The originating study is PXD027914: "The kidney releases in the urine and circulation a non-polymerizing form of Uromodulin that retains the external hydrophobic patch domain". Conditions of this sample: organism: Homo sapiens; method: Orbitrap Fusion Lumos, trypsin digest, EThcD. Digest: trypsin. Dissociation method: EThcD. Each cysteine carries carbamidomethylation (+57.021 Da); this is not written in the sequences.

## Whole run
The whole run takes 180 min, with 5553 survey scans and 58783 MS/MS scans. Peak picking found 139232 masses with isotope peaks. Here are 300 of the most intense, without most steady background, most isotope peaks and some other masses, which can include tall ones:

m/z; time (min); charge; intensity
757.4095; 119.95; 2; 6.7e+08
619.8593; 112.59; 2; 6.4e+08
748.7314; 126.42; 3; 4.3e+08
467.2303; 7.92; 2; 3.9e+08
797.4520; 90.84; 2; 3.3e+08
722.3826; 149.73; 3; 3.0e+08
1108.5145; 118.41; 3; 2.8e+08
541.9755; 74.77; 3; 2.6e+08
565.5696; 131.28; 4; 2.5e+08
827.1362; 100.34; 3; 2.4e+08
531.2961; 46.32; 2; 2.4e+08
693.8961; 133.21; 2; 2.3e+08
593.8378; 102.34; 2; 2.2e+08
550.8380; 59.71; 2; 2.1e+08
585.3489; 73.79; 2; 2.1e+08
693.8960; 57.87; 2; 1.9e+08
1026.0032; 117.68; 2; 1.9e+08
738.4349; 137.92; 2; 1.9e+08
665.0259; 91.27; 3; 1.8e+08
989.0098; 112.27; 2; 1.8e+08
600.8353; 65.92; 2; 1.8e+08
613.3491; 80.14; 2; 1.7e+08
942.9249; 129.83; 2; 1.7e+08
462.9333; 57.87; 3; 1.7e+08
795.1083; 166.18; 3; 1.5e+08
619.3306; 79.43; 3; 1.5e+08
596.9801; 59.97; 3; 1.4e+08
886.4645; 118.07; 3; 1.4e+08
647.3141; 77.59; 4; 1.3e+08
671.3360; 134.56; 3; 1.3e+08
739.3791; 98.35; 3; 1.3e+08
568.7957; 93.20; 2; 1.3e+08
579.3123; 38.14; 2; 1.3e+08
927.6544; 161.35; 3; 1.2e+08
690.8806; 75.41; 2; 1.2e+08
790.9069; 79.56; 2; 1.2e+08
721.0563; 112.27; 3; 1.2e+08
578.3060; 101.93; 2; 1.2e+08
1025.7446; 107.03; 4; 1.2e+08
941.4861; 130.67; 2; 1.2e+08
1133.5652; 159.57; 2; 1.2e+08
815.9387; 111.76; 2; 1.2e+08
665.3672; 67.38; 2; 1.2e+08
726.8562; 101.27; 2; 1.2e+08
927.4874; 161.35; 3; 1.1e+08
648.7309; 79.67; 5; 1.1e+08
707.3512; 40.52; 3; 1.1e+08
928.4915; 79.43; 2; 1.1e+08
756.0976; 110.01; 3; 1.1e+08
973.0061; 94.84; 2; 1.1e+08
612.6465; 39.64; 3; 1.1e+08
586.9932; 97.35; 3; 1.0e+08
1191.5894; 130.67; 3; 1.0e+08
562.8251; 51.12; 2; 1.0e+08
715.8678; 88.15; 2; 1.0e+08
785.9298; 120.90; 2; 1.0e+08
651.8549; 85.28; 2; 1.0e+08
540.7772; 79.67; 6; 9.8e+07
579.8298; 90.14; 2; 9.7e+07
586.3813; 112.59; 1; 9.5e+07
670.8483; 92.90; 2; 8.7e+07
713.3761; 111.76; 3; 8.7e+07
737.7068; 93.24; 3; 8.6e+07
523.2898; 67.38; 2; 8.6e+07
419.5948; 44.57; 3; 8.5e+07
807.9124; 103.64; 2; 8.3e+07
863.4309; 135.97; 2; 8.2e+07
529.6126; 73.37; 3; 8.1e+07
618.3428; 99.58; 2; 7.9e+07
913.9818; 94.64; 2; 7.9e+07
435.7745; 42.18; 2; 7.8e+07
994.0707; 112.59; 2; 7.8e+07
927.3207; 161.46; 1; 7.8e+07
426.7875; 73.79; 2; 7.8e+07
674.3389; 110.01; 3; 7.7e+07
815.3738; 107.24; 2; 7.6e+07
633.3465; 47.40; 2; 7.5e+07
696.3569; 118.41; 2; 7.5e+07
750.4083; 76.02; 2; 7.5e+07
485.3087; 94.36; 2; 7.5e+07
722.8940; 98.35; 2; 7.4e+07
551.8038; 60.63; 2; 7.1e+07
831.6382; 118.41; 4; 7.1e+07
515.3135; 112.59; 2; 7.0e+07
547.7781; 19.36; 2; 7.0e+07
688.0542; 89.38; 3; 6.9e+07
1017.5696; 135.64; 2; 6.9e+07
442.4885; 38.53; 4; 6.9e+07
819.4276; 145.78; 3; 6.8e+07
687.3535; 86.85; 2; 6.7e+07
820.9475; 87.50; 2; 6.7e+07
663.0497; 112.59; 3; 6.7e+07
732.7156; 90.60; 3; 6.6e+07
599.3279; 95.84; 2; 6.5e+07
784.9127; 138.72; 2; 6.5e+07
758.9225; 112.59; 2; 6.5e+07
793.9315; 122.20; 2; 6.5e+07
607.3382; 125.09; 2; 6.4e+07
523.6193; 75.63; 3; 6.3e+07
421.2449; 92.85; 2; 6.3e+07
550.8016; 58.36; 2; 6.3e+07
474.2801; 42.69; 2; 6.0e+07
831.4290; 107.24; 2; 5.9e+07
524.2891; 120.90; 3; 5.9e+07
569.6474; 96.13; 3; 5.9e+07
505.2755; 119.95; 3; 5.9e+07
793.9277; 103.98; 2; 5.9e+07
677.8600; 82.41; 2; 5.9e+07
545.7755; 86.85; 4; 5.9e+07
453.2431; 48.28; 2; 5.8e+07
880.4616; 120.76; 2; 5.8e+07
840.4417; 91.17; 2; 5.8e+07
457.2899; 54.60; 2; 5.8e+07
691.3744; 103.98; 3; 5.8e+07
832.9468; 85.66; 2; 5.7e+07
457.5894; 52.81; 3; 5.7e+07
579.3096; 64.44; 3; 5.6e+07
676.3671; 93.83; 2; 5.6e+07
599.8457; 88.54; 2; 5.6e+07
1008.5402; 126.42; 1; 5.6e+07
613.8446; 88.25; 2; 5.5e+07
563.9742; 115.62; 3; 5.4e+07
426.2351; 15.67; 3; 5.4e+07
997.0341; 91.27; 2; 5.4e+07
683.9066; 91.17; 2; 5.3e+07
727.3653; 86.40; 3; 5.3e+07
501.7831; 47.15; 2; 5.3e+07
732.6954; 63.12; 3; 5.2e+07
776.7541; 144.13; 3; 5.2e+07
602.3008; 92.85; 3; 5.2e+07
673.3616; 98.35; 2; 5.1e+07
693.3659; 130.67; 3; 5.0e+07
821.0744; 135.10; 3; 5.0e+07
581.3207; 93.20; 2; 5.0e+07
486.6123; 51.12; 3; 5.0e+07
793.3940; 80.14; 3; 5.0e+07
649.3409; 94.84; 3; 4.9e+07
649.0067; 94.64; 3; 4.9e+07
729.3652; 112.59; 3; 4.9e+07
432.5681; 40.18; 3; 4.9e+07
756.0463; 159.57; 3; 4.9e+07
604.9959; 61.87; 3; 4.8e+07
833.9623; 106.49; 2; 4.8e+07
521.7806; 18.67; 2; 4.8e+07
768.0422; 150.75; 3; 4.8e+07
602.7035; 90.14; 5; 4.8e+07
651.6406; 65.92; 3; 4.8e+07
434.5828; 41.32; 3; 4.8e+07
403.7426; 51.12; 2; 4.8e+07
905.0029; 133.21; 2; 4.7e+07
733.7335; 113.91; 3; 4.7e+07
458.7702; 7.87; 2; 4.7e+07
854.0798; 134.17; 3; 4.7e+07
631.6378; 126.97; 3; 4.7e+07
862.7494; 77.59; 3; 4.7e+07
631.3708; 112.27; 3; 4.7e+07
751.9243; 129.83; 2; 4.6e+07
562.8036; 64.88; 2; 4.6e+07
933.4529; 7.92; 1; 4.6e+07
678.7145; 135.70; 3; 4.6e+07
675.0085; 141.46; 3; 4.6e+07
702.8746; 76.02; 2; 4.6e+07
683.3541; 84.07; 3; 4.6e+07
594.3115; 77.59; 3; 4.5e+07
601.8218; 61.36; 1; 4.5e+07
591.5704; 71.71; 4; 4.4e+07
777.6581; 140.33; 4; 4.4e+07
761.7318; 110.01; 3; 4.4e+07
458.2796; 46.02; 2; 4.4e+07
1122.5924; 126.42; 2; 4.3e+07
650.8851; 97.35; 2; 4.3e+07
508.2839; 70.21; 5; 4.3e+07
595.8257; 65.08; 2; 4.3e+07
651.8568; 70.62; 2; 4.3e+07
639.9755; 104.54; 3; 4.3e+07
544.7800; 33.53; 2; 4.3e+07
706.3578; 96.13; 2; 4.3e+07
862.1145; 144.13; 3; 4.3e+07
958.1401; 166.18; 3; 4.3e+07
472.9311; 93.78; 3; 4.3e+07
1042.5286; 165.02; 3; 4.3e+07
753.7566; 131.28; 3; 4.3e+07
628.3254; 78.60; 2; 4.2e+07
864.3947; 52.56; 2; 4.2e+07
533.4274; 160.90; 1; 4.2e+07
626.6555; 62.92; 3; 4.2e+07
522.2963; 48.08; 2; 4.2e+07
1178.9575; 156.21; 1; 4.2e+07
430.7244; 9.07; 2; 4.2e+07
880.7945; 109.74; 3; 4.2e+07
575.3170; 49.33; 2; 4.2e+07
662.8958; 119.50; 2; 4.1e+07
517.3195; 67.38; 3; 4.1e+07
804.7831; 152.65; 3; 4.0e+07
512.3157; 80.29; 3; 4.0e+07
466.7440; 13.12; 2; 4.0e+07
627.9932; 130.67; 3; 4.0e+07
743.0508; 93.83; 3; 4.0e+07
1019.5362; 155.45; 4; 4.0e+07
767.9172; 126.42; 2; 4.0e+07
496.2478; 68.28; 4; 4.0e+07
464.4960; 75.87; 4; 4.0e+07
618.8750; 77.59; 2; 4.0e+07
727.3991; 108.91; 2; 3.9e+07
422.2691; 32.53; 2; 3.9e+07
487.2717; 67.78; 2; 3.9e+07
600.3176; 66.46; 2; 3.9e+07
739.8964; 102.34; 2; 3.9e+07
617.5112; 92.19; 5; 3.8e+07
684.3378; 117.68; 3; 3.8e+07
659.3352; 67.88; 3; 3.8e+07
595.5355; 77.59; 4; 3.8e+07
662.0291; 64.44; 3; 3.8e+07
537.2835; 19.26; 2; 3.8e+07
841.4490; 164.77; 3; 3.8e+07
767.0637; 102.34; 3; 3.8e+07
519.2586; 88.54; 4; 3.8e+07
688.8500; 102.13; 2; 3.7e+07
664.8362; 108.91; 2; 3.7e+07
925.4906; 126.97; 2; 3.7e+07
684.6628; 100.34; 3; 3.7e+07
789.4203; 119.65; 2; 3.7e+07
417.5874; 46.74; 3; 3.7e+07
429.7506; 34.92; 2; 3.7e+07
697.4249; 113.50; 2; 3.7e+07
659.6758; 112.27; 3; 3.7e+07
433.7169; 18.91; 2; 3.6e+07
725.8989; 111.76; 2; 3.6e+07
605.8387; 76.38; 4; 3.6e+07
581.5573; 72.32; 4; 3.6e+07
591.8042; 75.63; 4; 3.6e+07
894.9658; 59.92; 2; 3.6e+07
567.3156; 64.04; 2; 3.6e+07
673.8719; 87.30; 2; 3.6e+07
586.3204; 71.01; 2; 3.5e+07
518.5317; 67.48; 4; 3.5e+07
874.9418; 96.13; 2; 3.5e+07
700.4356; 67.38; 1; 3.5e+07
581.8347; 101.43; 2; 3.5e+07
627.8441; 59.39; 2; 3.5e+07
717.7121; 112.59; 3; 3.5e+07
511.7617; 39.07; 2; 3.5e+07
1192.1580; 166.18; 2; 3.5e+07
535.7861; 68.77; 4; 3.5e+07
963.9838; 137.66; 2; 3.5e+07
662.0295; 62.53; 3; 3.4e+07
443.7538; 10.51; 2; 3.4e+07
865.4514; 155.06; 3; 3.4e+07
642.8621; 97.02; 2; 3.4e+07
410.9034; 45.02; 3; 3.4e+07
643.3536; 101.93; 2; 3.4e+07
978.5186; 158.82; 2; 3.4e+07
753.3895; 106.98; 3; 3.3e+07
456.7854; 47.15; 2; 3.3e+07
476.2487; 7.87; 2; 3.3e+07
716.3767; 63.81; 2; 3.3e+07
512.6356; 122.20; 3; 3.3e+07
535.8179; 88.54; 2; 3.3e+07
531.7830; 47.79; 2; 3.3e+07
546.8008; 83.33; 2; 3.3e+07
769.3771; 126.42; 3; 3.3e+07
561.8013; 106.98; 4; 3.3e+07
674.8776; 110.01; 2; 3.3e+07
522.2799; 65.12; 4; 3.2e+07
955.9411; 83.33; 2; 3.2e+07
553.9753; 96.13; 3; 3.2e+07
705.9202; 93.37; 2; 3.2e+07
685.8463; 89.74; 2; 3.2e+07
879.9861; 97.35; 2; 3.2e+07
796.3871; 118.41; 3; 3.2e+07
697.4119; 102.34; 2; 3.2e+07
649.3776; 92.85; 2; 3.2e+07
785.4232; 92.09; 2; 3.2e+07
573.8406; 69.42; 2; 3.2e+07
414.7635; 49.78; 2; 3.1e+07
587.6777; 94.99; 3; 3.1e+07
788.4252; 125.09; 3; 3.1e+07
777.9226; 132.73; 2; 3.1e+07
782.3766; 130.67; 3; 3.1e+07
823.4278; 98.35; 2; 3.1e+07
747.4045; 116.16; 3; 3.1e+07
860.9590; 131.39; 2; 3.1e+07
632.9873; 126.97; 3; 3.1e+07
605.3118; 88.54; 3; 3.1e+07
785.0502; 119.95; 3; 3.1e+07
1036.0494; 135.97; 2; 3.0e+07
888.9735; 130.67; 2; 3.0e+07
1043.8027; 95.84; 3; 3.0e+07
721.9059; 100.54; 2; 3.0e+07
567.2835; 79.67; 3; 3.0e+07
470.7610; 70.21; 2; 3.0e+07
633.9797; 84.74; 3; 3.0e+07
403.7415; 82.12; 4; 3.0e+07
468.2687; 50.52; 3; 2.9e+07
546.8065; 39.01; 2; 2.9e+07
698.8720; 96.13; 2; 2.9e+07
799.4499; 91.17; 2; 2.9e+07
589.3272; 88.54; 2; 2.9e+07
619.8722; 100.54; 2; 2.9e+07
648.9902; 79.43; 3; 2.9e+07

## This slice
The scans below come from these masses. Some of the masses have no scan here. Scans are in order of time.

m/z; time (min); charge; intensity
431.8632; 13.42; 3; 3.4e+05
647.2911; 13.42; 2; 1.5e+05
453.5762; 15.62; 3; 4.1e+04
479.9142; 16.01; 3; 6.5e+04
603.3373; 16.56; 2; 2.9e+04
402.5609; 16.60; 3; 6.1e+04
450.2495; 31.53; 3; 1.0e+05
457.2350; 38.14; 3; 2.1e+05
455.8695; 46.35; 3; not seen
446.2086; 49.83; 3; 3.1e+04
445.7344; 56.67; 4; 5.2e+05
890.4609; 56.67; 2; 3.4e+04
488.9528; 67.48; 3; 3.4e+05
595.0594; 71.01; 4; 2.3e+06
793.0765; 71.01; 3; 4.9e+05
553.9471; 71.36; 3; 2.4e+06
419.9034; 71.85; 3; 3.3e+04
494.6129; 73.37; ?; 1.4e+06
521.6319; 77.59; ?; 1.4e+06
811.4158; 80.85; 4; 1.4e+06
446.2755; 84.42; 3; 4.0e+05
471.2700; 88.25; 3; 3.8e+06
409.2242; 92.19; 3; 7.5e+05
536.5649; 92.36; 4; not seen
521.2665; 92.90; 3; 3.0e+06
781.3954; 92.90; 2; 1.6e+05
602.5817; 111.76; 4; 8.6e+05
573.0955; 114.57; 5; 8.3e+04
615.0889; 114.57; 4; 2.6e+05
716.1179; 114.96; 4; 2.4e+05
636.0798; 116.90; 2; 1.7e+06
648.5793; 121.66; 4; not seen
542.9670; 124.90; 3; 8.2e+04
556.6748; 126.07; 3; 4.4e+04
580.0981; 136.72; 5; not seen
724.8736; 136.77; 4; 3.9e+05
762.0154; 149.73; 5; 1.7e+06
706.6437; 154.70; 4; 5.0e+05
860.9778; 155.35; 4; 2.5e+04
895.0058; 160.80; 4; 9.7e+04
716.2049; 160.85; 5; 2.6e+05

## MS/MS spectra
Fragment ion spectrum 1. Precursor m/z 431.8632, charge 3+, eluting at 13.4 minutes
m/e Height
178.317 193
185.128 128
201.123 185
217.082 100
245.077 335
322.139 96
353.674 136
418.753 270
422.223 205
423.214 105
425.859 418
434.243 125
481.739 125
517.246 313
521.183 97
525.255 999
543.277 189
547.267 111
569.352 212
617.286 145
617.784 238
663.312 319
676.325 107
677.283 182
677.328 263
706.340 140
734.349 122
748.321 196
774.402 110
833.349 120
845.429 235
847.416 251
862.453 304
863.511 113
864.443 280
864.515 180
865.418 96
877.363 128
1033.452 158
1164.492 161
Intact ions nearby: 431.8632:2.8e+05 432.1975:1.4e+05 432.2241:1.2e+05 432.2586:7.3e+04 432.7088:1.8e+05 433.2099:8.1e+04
Likeliest peptide: DESGDRAEVGMK
Estimated probability: 99%
Next best: nothing close
Labelled peaks: 217.082: a2; 245.077: b2; 425.859: precursor-H2O 3+; 434.243: y4; 481.739: y9 2+; 517.246: z10 2+; 521.183: c5; 525.255: y10 2+; 547.267: z5; 677.283: c6; 748.321: c7; 774.402: z7; 877.363: c8; 1033.452: c10; 1164.492: c11

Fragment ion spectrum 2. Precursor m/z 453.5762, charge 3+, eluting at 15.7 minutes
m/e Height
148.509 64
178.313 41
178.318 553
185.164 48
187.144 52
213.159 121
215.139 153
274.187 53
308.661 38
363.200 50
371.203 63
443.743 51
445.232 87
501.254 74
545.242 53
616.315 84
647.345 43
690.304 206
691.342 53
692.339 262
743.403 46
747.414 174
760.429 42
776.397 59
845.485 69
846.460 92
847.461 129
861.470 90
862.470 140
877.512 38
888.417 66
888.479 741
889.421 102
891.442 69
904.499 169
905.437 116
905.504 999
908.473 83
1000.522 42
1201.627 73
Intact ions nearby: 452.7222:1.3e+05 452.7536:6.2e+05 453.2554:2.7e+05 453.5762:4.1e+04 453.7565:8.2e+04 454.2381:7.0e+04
Likeliest peptide: RADSLSIGQQQR
Estimated probability: 30%
Next best: nothing close
Labelled peaks: 308.661: y5 2+; 363.200: b7-H2O 2+; 616.315: y5; 647.345: c6; 743.403: b7; 760.429: c7; 1000.522: z9; 1201.627: c11

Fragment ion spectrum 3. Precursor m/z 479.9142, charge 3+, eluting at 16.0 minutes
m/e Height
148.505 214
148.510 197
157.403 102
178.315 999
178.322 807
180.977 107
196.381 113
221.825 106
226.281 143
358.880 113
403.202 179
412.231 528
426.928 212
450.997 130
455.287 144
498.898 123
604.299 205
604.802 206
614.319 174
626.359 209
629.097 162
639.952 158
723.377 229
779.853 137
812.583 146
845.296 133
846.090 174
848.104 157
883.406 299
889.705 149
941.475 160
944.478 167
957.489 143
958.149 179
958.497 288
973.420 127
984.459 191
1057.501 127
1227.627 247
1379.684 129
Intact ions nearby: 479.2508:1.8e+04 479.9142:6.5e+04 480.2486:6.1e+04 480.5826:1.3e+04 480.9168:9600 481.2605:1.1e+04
Likeliest peptide: no reliable match

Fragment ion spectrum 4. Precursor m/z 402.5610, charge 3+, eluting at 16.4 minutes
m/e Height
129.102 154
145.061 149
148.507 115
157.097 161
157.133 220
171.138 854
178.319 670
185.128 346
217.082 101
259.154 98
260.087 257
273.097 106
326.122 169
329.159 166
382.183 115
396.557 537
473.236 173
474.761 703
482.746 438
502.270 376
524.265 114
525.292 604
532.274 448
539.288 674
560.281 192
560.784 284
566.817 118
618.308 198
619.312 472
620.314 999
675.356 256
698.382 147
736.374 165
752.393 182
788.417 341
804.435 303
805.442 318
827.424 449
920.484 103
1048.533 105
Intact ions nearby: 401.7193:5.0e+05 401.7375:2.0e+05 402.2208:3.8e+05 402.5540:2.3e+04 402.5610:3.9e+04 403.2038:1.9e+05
Likeliest peptide: GVTVGAM[Oxidation]TGLRK
Estimated probability: 90%
Next best: nothing close
Labelled peaks: 129.102: a2; 157.097: b2; 396.557: precursor-H2O 3+; 525.292: y10 2+; 566.817: z11 2+; 920.484: c10

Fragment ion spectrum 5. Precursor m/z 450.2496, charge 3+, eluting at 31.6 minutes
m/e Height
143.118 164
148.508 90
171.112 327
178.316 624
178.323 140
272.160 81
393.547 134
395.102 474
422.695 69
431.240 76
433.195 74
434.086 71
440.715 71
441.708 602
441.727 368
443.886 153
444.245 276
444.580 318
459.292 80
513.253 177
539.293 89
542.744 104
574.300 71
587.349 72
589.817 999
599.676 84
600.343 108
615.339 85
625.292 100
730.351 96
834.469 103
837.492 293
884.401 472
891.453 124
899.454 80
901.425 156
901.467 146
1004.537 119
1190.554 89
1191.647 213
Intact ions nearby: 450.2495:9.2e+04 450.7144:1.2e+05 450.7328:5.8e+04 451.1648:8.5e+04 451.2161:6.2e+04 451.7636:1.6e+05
Likeliest peptide: AVTGIQIHQPER
Estimated probability: 50%
Next best: AVTGIQLHQPER (confidence 50%)
These differ only by I and L, which have the same mass.
Labelled peaks (best match): 143.118: a2; 171.112: b2; 272.160: b3; 393.547: y10 3+; 444.245: precursor-H2O 3+; 444.580: precursor-H2O 3+ 13C; 459.292: c5; 513.253: z4; 539.293: y9 2+; 587.349: c6; 589.817: y10 2+; 837.492: c8; 891.453: z7; 1004.537: z8; 1191.647: c11

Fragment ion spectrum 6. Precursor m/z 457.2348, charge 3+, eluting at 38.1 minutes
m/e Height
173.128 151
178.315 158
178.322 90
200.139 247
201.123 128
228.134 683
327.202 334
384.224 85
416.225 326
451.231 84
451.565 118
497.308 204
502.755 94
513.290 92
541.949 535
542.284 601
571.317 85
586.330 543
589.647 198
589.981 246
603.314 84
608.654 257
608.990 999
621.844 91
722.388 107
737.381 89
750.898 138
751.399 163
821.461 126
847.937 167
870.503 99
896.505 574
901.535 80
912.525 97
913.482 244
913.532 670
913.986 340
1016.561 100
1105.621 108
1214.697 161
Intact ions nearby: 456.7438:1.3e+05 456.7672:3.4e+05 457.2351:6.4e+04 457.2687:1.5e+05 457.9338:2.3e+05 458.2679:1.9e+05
Likeliest peptide: ECGLHAGNIISKA
Estimated probability: 20%
Next best: ECGLHAGNLISKA (confidence 10%)
These differ only by I and L, which have the same mass.
Labelled peaks (best match): 200.139: y2-H2O; 201.123: y2-NH3; 451.231: precursor-H2O 3+; 451.565: precursor-NH3 3+

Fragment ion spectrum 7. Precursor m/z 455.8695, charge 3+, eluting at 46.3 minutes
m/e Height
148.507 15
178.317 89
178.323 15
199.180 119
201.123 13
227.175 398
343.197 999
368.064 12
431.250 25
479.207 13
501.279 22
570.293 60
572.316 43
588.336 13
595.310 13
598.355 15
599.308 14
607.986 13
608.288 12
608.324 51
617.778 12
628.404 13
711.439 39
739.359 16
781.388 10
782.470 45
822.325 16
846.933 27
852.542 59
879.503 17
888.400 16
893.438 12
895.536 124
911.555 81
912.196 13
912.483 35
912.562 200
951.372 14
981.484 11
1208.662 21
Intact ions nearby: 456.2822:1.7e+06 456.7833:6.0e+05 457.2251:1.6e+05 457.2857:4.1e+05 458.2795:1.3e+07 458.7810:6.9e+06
Likeliest peptide: MGWSMPDEREK
Estimated probability: 90%
Next best: nothing close
Labelled peaks: 479.207: c4; 617.778: y10 2+; 822.325: c7; 888.400: z7; 951.372: c8

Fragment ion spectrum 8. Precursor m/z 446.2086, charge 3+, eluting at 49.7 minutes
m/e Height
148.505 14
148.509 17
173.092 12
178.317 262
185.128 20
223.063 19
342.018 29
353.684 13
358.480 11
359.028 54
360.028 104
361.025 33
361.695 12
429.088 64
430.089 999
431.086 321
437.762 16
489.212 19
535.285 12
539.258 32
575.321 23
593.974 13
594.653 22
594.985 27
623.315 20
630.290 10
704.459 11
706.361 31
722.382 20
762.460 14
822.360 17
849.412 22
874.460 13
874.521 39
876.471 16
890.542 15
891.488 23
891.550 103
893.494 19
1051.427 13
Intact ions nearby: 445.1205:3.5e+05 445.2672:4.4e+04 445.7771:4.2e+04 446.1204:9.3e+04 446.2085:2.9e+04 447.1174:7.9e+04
Likeliest peptide: MQPDFWNDKR
Estimated probability: 90%
Next best: nothing close
Labelled peaks: 489.212: c4; 539.258: y8 2+; 822.360: c6; 849.412: z6; 1051.427: c8

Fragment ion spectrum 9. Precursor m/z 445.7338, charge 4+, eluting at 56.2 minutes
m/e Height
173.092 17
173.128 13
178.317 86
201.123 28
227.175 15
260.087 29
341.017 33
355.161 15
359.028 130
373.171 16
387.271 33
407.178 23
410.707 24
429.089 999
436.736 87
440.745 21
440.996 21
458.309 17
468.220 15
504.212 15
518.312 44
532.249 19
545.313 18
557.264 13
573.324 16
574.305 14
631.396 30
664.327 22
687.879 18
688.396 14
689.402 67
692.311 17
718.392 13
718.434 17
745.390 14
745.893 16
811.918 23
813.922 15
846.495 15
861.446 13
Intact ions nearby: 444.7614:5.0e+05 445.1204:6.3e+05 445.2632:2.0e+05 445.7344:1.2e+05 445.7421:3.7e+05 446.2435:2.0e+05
Likeliest peptide: HHDDLGKDQLYAVLR
Estimated probability: 90%
Next best: nothing close
Labelled peaks: 387.271: y3; 407.178: c3; 410.707: c7 2+; 458.309: y4; 468.220: c8 2+; 532.249: c9 2+; 545.313: z9 2+; 573.324: y10-NH3 2+; 687.879: z12 2+; 692.311: c6; 718.434: z6; 745.390: z13 2+; 745.893: z13 2+ 13C; 811.918: c14 2+; 813.922: z14 2+; 846.495: z7

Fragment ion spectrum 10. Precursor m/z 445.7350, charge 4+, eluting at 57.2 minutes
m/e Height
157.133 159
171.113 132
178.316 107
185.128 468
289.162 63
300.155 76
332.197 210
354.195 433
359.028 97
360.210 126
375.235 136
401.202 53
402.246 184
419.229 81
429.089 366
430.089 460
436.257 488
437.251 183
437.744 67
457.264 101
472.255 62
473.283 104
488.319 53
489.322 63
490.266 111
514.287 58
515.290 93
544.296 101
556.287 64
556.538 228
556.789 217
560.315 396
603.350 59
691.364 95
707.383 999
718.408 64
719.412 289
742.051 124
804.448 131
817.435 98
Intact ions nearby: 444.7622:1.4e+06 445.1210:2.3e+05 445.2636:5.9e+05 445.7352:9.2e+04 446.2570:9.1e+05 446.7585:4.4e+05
Likeliest peptide: HHDDLGKDQLYAVLR
Estimated probability: 45%
Next best: nothing close
Labelled peaks: no assignments
Likely interfering peptide: ALFSALNR (2+, m/z 446.26): 185.128: b2; 289.162: y2; 332.197: b3; 402.246: y3; 419.229: b4; 473.283: y4; 490.266: b5; 560.315: y5; 603.350: b6; 707.383: y6

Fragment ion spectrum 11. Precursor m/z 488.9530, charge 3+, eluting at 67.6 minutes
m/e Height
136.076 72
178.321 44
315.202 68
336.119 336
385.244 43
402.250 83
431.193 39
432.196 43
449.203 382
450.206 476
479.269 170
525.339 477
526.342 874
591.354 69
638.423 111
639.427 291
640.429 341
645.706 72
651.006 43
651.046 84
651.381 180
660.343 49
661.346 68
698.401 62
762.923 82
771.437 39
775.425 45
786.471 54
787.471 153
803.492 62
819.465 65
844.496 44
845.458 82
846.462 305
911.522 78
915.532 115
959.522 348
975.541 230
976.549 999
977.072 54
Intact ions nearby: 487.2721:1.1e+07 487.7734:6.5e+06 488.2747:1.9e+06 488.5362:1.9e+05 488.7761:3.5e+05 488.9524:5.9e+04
Likeliest peptide: LRAETTLFIVSSK
Estimated probability: 30%
Next best: IRAETTLFIVSSK (confidence 30%)
These differ only by I and L, which have the same mass.
Labelled peaks (best match): no assignments

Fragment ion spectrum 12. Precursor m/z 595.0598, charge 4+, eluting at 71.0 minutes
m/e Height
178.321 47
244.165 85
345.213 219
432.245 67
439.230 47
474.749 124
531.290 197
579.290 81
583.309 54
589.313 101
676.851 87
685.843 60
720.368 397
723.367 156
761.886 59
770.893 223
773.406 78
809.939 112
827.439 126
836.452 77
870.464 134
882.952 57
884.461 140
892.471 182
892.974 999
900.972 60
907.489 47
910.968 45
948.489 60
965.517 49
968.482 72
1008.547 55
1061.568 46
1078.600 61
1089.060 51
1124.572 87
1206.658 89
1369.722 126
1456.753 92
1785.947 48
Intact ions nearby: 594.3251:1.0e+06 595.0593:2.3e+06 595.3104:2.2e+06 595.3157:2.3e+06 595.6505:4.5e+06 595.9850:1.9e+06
Likeliest peptide: SPYVNFLVARPDNKDSDAIQK
Estimated probability: 90%
Next best: nothing close
Labelled peaks: 685.843: z12 2+; 720.368: y13-H2O 2+; 770.893: z14 2+; 809.939: c14 2+; 827.439: z15 2+; 900.972: z16 2+; 910.968: c16 2+; 968.482: c17 2+; 1008.547: c9; 1089.060: z19 2+; 1124.572: c20 2+

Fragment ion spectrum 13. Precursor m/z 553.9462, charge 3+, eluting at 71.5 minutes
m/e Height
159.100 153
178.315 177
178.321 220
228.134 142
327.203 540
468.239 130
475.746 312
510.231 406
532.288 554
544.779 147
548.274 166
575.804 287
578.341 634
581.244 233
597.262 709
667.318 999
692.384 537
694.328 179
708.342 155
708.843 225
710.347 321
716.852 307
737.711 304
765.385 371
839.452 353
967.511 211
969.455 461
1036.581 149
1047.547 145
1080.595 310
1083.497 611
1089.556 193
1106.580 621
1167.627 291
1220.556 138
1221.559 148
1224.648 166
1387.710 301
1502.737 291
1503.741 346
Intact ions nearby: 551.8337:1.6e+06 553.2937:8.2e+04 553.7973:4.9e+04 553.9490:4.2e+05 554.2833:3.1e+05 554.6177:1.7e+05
Likeliest peptide: GGLVPHNFQISGYDR
Estimated probability: 99%
Next best: nothing close
Labelled peaks: 159.100: z1; 228.134: b3; 327.203: b4; 475.746: b9 2+; 510.231: y4; 532.288: b10 2+; 548.274: precursor-NH3 3+; 575.804: b11 2+; 578.341: c6; 581.244: z5; 597.262: y5; 667.318: y11 2+; 692.384: c7; 694.328: z6; 708.342: y12-NH3 2+; 708.843: z12 2+; 710.347: y6; 716.852: y12 2+; 765.385: z13 2+; 839.452: c8; 967.511: c9; 969.455: z8; 1080.595: c10; 1083.497: z9; 1167.627: c11; 1220.556: z10; 1221.559: z10+H; 1224.648: c12; 1387.710: c13; 1502.737: c14; 1503.741: c14 13C

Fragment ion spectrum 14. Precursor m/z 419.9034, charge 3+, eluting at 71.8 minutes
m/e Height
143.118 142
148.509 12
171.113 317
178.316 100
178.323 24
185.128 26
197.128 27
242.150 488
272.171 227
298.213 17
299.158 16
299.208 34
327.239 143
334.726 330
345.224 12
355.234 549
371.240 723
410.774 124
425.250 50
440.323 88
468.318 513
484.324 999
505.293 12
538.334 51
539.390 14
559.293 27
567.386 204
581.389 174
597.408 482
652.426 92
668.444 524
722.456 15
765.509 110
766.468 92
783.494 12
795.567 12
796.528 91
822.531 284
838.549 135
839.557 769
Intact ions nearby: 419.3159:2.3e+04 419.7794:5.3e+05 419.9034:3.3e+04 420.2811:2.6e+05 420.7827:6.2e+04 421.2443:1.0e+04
Likeliest peptide: TFDHLTVVGLR
Estimated probability: 75%
Next best: nothing close
Labelled peaks: 345.224: y3; 371.240: z7 2+; 505.293: y9 2+
Likely interfering peptide: GLALLVPR (2+, m/z 419.78): 171.113: b2; 242.150: b3; 272.171: y2; 355.234: b4; 468.318: b5; 484.324: y4; 567.386: b6; 597.408: y5; 668.444: y6

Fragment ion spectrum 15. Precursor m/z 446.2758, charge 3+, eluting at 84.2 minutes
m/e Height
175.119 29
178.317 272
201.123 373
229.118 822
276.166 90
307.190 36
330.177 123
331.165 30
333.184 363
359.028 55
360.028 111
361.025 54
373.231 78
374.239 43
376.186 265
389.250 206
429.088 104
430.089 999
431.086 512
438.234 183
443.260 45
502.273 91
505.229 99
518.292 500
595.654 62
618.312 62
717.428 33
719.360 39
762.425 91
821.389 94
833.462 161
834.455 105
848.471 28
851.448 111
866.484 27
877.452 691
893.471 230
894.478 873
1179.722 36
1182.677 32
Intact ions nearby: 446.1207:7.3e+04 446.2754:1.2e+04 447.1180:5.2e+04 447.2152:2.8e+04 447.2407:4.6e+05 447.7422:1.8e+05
Likeliest peptide: no reliable match
Several fragments fit a peptide of similar m/z: DLFELTR (2+, m/z 447.24): 175.119: y1; 229.118: b2; 276.166: y2; 376.186: b3; 389.250: y3; 505.229: b4; 518.292: y4; 618.312: b5; 719.360: b6

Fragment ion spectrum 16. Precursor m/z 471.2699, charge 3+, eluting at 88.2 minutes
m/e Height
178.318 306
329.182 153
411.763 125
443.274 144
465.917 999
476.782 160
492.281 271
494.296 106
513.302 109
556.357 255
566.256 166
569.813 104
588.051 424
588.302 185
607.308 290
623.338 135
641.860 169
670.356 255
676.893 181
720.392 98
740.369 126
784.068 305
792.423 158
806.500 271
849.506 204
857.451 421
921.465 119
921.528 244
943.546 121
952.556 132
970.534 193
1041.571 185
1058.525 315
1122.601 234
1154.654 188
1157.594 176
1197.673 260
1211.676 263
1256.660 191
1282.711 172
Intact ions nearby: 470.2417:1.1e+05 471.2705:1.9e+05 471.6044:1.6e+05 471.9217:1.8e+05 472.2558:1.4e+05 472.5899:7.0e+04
Likeliest peptide: TPLYDLHLALGAK
Estimated probability: 99%
Next best: nothing close
Labelled peaks: 411.763: y8 2+; 443.274: z5; 492.281: c4; 556.357: z6; 607.308: c5; 641.860: c12 2+; 720.392: c6; 806.500: z8; 857.451: c7; 921.528: z9; 970.534: c8; 1041.571: c9; 1154.654: c10; 1197.673: z11; 1211.676: c11; 1282.711: c12

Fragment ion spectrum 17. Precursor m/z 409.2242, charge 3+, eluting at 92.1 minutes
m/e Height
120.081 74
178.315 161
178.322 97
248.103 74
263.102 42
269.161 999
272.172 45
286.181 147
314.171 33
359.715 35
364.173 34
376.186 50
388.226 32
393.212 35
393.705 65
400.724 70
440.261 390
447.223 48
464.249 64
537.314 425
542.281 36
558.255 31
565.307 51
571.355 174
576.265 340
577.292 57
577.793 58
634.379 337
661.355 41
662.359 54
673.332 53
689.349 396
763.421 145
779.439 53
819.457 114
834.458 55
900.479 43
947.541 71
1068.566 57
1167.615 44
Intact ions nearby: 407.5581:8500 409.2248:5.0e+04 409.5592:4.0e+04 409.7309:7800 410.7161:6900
Likeliest peptide: FDLAEIPPAPR
Estimated probability: 99%
Next best: nothing close
Labelled peaks: 120.081: imm. F; 263.102: b2; 269.161: y5 2+; 272.172: y2; 314.171: int(LAE); 376.186: b3; 393.212: c3; 440.261: y4; 447.223: b4; 464.249: c4; 537.314: y5; 558.255: b5-H2O; 576.265: b5; 634.379: z6; 661.355: a6; 689.349: b6; 763.421: z7; 779.439: y7; 834.458: z8; 900.479: c8; 947.541: z9; 1068.566: c10

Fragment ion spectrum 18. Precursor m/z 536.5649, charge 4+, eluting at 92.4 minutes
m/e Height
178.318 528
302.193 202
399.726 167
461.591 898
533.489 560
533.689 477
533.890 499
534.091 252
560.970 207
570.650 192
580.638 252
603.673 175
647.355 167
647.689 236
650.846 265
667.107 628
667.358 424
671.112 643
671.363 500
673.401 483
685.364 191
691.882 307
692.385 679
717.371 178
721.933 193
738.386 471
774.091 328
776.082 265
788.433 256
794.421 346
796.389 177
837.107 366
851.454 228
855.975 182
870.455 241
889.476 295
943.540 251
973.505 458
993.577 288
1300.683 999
Likeliest peptide: RELAQSLPVANAPGPGVIVVR
Estimated probability: 60%
Next best: nothing close
Labelled peaks: 399.726: b7 2+; 667.358: b6-H2O; 673.401: y14 2+; 685.364: b6; 721.933: z15 2+; 788.433: c16 2+; 993.577: c20 2+

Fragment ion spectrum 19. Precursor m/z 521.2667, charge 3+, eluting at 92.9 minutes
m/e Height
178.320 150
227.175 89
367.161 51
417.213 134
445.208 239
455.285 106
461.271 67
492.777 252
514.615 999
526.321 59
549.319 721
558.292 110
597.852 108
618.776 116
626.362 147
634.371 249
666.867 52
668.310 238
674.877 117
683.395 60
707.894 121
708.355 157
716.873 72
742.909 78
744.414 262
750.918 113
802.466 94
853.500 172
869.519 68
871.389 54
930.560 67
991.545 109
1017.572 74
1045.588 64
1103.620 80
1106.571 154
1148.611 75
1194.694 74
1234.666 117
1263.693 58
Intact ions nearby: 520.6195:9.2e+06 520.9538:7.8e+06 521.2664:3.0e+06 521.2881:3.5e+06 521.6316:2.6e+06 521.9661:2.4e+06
Likeliest peptide: LIVPDHVPEMHFQ
Estimated probability: 99%
Next best: nothing close
Labelled peaks: 227.175: b2; 618.776: y10 2+; 668.310: y11 2+; 708.355: b12 2+; 716.873: c12 2+; 871.389: z7; 1017.572: c9; 1148.611: c10

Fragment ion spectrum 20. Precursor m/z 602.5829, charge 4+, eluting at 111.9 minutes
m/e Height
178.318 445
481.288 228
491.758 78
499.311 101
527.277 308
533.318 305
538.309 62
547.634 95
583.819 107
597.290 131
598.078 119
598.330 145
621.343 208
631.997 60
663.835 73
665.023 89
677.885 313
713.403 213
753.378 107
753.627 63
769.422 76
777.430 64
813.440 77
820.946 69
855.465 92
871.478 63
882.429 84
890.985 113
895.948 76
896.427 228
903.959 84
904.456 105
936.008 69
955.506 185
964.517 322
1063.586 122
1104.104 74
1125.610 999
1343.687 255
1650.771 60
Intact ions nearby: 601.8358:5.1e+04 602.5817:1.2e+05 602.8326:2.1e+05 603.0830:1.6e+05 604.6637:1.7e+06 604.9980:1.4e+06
Likeliest peptide: HQVVGVFSQALCRPLAEVLQR
Estimated probability: 99%
Next best: nothing close
Labelled peaks: 481.288: c4; 491.758: b9 2+; 499.311: z4; 527.277: b10 2+; 533.318: z9 2+; 538.309: c5; 547.634: y14 3+; 583.819: b11 2+; 598.078: precursor-H2O 4+; 598.330: precursor-NH3 4+; 621.343: y10 2+; 663.835: b12 2+; 677.885: y11 2+; 713.403: y12 2+; 769.422: z13 2+; 777.430: y13 2+; 820.946: y14 2+; 855.465: c15 2+; 871.478: c8; 890.985: c16 2+; 936.008: z16 2+; 955.506: c17 2+; 964.517: z17 2+; 1063.586: z19 2+; 1125.610: c20 2+; 1343.687: c12

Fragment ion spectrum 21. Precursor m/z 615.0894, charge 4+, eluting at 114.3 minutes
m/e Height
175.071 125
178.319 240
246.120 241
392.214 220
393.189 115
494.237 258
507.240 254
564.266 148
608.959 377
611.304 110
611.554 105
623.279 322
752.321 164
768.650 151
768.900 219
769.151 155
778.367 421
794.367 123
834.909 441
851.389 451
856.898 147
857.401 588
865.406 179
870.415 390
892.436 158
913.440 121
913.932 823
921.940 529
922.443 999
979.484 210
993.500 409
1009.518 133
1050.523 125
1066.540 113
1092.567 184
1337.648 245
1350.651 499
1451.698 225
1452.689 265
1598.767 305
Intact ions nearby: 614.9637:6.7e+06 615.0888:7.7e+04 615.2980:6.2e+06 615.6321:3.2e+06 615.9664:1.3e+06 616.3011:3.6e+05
Likeliest peptide: KGSASTSASGPEAIRETVAAALAIAK
Estimated probability: 40%
Next best: MVLVIAVLALAGCGEGKGVDAQASK (confidence 10%)
More than one peptide fits the precursor and some of the fragments.
Labelled peaks (best match): 892.436: b19-NH3 2+; 913.440: b11-H2O

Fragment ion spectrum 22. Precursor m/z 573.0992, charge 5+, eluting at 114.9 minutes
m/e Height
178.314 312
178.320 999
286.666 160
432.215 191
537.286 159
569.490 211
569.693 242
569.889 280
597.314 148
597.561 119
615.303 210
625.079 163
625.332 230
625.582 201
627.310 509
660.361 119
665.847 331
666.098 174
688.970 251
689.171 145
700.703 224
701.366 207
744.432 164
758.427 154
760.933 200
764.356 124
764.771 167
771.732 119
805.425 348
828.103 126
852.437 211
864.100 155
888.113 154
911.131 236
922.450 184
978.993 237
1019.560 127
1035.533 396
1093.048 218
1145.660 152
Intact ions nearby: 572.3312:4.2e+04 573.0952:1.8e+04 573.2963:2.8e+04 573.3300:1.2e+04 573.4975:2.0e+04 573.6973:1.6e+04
Likeliest peptide: NSYLGDPDFVKNPIEHLLDKNYAAK
Estimated probability: 90%
Next best: nothing close
Labelled peaks: 537.286: z14 3+; 569.490: precursor-H2O 5+; 569.693: precursor-NH3 5+; 569.889: precursor-NH3 5+ 13C; 615.303: c16 3+; 627.310: c11 2+; 764.356: c7; 771.732: c20 3+; 805.425: z14 2+; 864.100: c22 3+; 911.131: z24 3+; 922.450: c16 2+; 978.993: c17 2+; 1019.560: z9; 1035.533: c18 2+; 1093.048: c19 2+

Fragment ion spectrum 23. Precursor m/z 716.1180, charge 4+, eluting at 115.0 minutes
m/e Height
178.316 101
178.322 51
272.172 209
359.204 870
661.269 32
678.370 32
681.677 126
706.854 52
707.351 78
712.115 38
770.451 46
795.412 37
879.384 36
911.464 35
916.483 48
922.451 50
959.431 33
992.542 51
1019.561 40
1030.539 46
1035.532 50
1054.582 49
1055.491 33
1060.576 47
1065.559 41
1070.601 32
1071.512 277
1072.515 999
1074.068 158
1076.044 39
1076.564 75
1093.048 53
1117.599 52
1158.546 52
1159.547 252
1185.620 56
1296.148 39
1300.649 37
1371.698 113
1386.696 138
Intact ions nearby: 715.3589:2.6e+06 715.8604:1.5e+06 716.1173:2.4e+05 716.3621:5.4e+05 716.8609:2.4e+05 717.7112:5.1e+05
The same neutral mass as scan 22, at another charge and at about the same time. Shared peaks include scan 22's c16 2+, c18 2+, c19 2+ and z9.
Likeliest peptide: NSYLGDPDFVKNPIEHLLDKNYAAK
Estimated probability: 90%
Next best: nothing close
Labelled peaks: 678.370: z6; 795.412: y21 3+; 879.384: c8; 911.464: c24 3+; 922.451: c16 2+; 992.542: z17 2+; 1019.561: z9; 1035.532: c18 2+; 1093.048: c19 2+
Likely interfering peptide: NDMEGLANLLSPR (2+, m/z 715.36): 272.172: y2; 359.204: y3; 770.451: y7; 1071.512: b10; 1158.546: b11

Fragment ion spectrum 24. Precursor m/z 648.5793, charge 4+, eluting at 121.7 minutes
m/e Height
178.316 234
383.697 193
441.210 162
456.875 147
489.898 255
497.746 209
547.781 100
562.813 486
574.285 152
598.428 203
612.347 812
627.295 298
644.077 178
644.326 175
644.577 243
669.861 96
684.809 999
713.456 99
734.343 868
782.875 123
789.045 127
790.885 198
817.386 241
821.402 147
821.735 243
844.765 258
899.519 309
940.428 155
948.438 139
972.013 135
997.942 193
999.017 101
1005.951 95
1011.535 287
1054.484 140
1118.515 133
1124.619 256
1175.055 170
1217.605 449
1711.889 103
Likeliest peptide: IILQLDGEEIVDCVPDIGYHHR
Estimated probability: 99%
Next best: nothing close
Labelled peaks: 383.697: z6 2+; 441.210: z7 2+; 456.875: y11 3+; 489.898: y12 3+; 497.746: y8 2+; 598.428: c5; 627.295: y10 2+; 644.077: precursor-H2O 4+; 644.326: precursor-NH3 4+; 644.577: precursor-NH3 4+ 13C; 684.809: y11 2+; 713.456: c6; 734.343: y12 2+; 782.875: z13 2+; 789.045: y20 3+; 790.885: y13 2+; 821.402: z21 3+; 821.735: z21 3+ 13C; 899.519: c8; 940.428: z16 2+; 948.438: y16 2+; 997.942: z17 2+; 1005.951: y17 2+; 1011.535: b9; 1054.484: z18 2+; 1118.515: z19 2+; 1124.619: b10; 1175.055: z20 2+; 1217.605: c21 2+; 1711.889: c15

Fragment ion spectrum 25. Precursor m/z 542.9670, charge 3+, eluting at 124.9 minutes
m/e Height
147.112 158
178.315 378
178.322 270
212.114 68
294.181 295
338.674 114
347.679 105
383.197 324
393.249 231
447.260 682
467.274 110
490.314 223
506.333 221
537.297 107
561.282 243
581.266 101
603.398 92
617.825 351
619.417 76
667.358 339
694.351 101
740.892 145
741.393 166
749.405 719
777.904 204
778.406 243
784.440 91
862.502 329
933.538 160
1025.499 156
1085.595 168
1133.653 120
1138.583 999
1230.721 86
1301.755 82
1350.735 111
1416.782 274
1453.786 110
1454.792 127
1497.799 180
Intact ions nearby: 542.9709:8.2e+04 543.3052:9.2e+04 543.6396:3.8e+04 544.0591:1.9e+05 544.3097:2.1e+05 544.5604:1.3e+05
Likeliest peptide: HGDALSLADQILVFK
Estimated probability: 99%
Next best: nothing close
Labelled peaks: 147.112: y1; 212.114: c2; 294.181: y2; 338.674: b7-H2O 2+; 347.679: b7 2+; 383.197: b8 2+; 393.249: y3; 467.274: y8 2+; 490.314: z4; 506.333: y4; 561.282: b11 2+; 581.266: b6; 603.398: z5; 617.825: b12 2+; 619.417: y5; 667.358: b13 2+; 694.351: b7; 740.892: b14 2+; 741.393: b14 2+ 13C; 749.405: c14 2+; 862.502: y7; 933.538: y8; 1025.499: c10; 1133.653: y10; 1138.583: c11; 1230.721: z11; 1301.755: z12; 1350.735: c13; 1416.782: z13; 1497.799: c14

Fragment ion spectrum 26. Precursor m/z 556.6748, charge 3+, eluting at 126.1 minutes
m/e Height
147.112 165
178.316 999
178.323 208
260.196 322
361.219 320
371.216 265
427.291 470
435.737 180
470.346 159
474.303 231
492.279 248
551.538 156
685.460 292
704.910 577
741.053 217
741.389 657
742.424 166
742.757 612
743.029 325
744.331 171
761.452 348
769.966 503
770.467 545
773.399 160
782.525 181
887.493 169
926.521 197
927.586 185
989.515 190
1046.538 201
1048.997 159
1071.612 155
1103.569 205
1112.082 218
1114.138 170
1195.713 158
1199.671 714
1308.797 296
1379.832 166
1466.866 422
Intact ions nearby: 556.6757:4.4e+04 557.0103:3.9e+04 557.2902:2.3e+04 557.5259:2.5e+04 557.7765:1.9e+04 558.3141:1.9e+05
Likeliest peptide: KGSALNAVELAQLLIK
Estimated probability: 99%
Next best: nothing close
Labelled peaks: 147.112: y1; 260.196: y2; 361.219: c4; 371.216: b8 2+; 435.737: b9 2+; 470.346: z4; 474.303: c5; 492.279: b10 2+; 685.460: y6; 704.910: b14 2+; 761.452: b15 2+; 769.966: c15 2+; 770.467: c15 2+ 13C; 782.525: z7; 887.493: c9; 927.586: y8; 1071.612: c11; 1195.713: z11; 1199.671: c12; 1308.797: z12; 1379.832: z13; 1466.866: z14

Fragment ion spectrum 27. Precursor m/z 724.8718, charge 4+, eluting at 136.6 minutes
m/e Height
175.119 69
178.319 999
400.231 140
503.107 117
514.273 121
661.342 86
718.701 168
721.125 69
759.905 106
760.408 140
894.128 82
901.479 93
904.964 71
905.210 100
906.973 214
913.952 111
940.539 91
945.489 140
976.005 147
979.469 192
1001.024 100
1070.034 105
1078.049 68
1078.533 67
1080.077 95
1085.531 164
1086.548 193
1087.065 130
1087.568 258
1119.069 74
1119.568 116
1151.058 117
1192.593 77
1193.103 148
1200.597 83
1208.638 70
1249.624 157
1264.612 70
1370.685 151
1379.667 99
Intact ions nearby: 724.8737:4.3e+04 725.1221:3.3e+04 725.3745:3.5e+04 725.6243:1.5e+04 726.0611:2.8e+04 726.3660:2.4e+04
Likeliest peptide: RPENFVGMHFFNPVHMMPLVEVIR
Estimated probability: 90%
Next best: nothing close
Labelled peaks: 175.119: y1; 400.231: c3; 514.273: c4; 661.342: c5; 718.701: y18 3+; 759.905: z13 2+; 760.408: c6; 906.973: z15 2+; 913.952: c15 2+; 940.539: z8; 979.469: c16 2+; 1085.531: c9; 1119.069: z19 2+; 1119.568: z19 2+ 13C; 1192.593: z20 2+; 1193.103: z20 2+ 13C; 1208.638: z10; 1249.624: z21 2+; 1370.685: y23 2+; 1379.667: c11

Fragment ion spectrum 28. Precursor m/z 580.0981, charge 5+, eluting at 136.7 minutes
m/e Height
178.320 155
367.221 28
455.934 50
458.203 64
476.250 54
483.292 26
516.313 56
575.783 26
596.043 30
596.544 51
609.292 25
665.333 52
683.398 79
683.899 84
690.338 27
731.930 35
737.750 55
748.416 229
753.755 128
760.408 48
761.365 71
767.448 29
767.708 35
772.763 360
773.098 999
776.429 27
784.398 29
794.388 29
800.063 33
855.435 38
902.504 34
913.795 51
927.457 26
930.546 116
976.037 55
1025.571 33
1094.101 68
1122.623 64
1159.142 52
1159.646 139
Likeliest peptide: RPENFVGMHFFNPVHMMPLVEVIR
Estimated probability: 60%
Next best: nothing close
Labelled peaks: 516.313: y4; 690.338: c11 2+; 760.408: c6; 761.365: b19 3+; 794.388: b20 3+; 800.063: c20 3+; 913.795: c23 3+

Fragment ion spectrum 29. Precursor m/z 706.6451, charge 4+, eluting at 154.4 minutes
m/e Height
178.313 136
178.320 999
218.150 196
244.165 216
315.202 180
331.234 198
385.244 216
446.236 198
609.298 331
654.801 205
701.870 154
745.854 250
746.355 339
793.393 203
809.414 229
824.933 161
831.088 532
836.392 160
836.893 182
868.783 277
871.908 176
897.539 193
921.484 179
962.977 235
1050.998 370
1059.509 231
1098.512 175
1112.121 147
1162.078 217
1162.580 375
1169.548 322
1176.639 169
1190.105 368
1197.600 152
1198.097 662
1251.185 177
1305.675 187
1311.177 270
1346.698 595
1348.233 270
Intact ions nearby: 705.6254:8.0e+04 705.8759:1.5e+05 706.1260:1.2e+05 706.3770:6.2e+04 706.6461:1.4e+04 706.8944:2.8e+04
Likeliest peptide: LGHNVFIVIEKESEVGLVIEEAASLK
Estimated probability: 60%
Next best: nothing close
Labelled peaks: 897.539: c8; 1112.121: c20 2+; 1176.639: c21 2+

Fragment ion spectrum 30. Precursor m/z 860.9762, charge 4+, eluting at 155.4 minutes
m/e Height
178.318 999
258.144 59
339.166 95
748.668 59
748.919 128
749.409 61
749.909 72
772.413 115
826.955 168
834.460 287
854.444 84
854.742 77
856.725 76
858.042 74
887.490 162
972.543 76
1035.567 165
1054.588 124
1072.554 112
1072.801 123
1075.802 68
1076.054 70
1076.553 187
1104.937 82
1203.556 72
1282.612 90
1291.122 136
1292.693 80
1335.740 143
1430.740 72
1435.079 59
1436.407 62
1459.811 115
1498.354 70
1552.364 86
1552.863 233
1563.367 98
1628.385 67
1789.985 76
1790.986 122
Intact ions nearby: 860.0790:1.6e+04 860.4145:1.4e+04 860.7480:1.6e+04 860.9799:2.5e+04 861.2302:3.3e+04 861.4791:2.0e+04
Likeliest peptide: YTGKGNLVAVISDGTAILGLGNLGPLASKPVMEGK
Estimated probability: 60%
Next best: nothing close
Labelled peaks: 258.144: z7 3+; 339.166: c3; 749.409: y15 2+; 749.909: y15 2+ 13C; 772.413: z7; 834.460: y17 2+; 856.725: precursor-NH3 4+; 887.490: b18 2+; 972.543: b20 2+; 1459.811: z30 2+; 1552.364: z32 2+; 1552.863: z32 2+ 13C; 1563.367: c32 2+; 1789.985: c18-H; 1790.986: c18

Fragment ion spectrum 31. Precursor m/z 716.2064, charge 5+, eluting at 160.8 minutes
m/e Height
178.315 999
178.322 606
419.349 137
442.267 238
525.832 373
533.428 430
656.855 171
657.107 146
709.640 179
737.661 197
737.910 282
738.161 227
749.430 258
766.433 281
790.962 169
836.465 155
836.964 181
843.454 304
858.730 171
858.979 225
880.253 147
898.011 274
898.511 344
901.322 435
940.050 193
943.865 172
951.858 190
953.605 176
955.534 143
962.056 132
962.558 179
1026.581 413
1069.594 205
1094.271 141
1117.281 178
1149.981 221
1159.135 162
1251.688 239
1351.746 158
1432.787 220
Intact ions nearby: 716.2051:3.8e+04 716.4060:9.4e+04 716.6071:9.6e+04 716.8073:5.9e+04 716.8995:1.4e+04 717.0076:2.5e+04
Likeliest peptide: VIAVPHDKLSQLYVDVKEYTDLPPLLLEQIK
Estimated probability: 90%
Next best: nothing close
Labelled peaks: 442.267: int(LSQL); 525.832: y9 2+; 749.430: c7; 790.962: c14 2+; 836.465: y14 2+; 836.964: y14 2+ 13C; 898.011: c16 2+; 898.511: c16 2+ 13C; 943.865: z24 3+; 953.605: y8; 962.056: c17 2+; 962.558: c17 2+ 13C; 1026.581: c18 2+; 1069.594: c28 3+; 1149.981: c30 3+

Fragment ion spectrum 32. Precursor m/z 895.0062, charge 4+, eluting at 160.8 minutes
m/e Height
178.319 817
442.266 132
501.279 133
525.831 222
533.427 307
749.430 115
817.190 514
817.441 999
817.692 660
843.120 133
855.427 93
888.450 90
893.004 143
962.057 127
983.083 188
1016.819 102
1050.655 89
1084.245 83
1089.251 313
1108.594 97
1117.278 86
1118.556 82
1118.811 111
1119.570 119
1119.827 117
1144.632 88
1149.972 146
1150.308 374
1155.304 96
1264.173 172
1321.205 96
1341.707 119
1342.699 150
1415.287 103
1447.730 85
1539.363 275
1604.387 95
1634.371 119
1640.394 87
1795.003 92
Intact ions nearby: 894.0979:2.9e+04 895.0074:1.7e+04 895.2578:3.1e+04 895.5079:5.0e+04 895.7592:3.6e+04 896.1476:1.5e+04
Same neutral mass as scan 31, in a different charge state and at about the same time. Shared peaks include that scan's c7, c17 2+, c30 3+ and y9 2+.
Likeliest peptide: VIAVPHDKLSQLYVDVKEYTDLPPLLLEQIK
Estimated probability: 60%
Next best: nothing close
Labelled peaks: 442.266: int(LSQL); 501.279: z4; 525.831: y9 2+; 749.430: c7; 843.120: b22 3+; 962.057: c17 2+; 1050.655: y9; 1149.972: c30 3+; 1150.308: c30 3+ 13C; 1264.173: b22 2+; 1321.205: c23 2+; 1415.287: z24 2+; 1539.363: c27 2+; 1795.003: c16

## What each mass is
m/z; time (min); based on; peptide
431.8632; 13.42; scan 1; DESGDRAEVGMK
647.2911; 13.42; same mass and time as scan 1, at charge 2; DESGDRAEVGMK
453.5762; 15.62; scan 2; RADSLSIGQQQR (only a guess)
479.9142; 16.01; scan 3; unlabelled
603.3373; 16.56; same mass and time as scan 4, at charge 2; GVTVGAM[Oxidation]TGLRK
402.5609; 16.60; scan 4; GVTVGAM[Oxidation]TGLRK
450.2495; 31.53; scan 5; AVTGIQIHQPER (I or L uncertain)
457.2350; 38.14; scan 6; ECGLHAGNIISKA (only a guess)
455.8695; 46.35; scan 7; MGWSMPDEREK
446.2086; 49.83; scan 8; MQPDFWNDKR
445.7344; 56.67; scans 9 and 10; HHDDLGKDQLYAVLR
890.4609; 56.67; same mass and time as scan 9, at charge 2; HHDDLGKDQLYAVLR
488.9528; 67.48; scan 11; LRAETTLFIVSSK (only a guess)
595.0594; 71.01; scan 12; SPYVNFLVARPDNKDSDAIQK
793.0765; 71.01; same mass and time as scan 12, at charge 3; SPYVNFLVARPDNKDSDAIQK
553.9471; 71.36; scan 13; GGLVPHNFQISGYDR
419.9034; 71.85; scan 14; TFDHLTVVGLR (uncertain)
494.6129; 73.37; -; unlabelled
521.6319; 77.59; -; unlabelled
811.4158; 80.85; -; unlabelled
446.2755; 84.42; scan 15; unlabelled
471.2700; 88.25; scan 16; TPLYDLHLALGAK
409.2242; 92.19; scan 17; FDLAEIPPAPR
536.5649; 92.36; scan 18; RELAQSLPVANAPGPGVIVVR (uncertain)
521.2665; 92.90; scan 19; LIVPDHVPEMHFQ
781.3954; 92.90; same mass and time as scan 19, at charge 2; LIVPDHVPEMHFQ
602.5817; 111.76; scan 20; HQVVGVFSQALCRPLAEVLQR
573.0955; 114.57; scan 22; NSYLGDPDFVKNPIEHLLDKNYAAK
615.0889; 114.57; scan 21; KGSASTSASGPEAIRETVAAALAIAK (only a guess)
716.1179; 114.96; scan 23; NSYLGDPDFVKNPIEHLLDKNYAAK
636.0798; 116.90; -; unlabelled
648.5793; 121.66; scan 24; IILQLDGEEIVDCVPDIGYHHR
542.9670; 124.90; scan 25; HGDALSLADQILVFK
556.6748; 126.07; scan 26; KGSALNAVELAQLLIK
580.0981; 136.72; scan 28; RPENFVGMHFFNPVHMMPLVEVIR (uncertain)
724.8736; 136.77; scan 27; RPENFVGMHFFNPVHMMPLVEVIR
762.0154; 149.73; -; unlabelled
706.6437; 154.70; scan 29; LGHNVFIVIEKESEVGLVIEEAASLK (uncertain)
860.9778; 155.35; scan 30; YTGKGNLVAVISDGTAILGLGNLGPLASKPVMEGK (uncertain)
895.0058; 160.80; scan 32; VIAVPHDKLSQLYVDVKEYTDLPPLLLEQIK (uncertain)
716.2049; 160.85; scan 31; VIAVPHDKLSQLYVDVKEYTDLPPLLLEQIK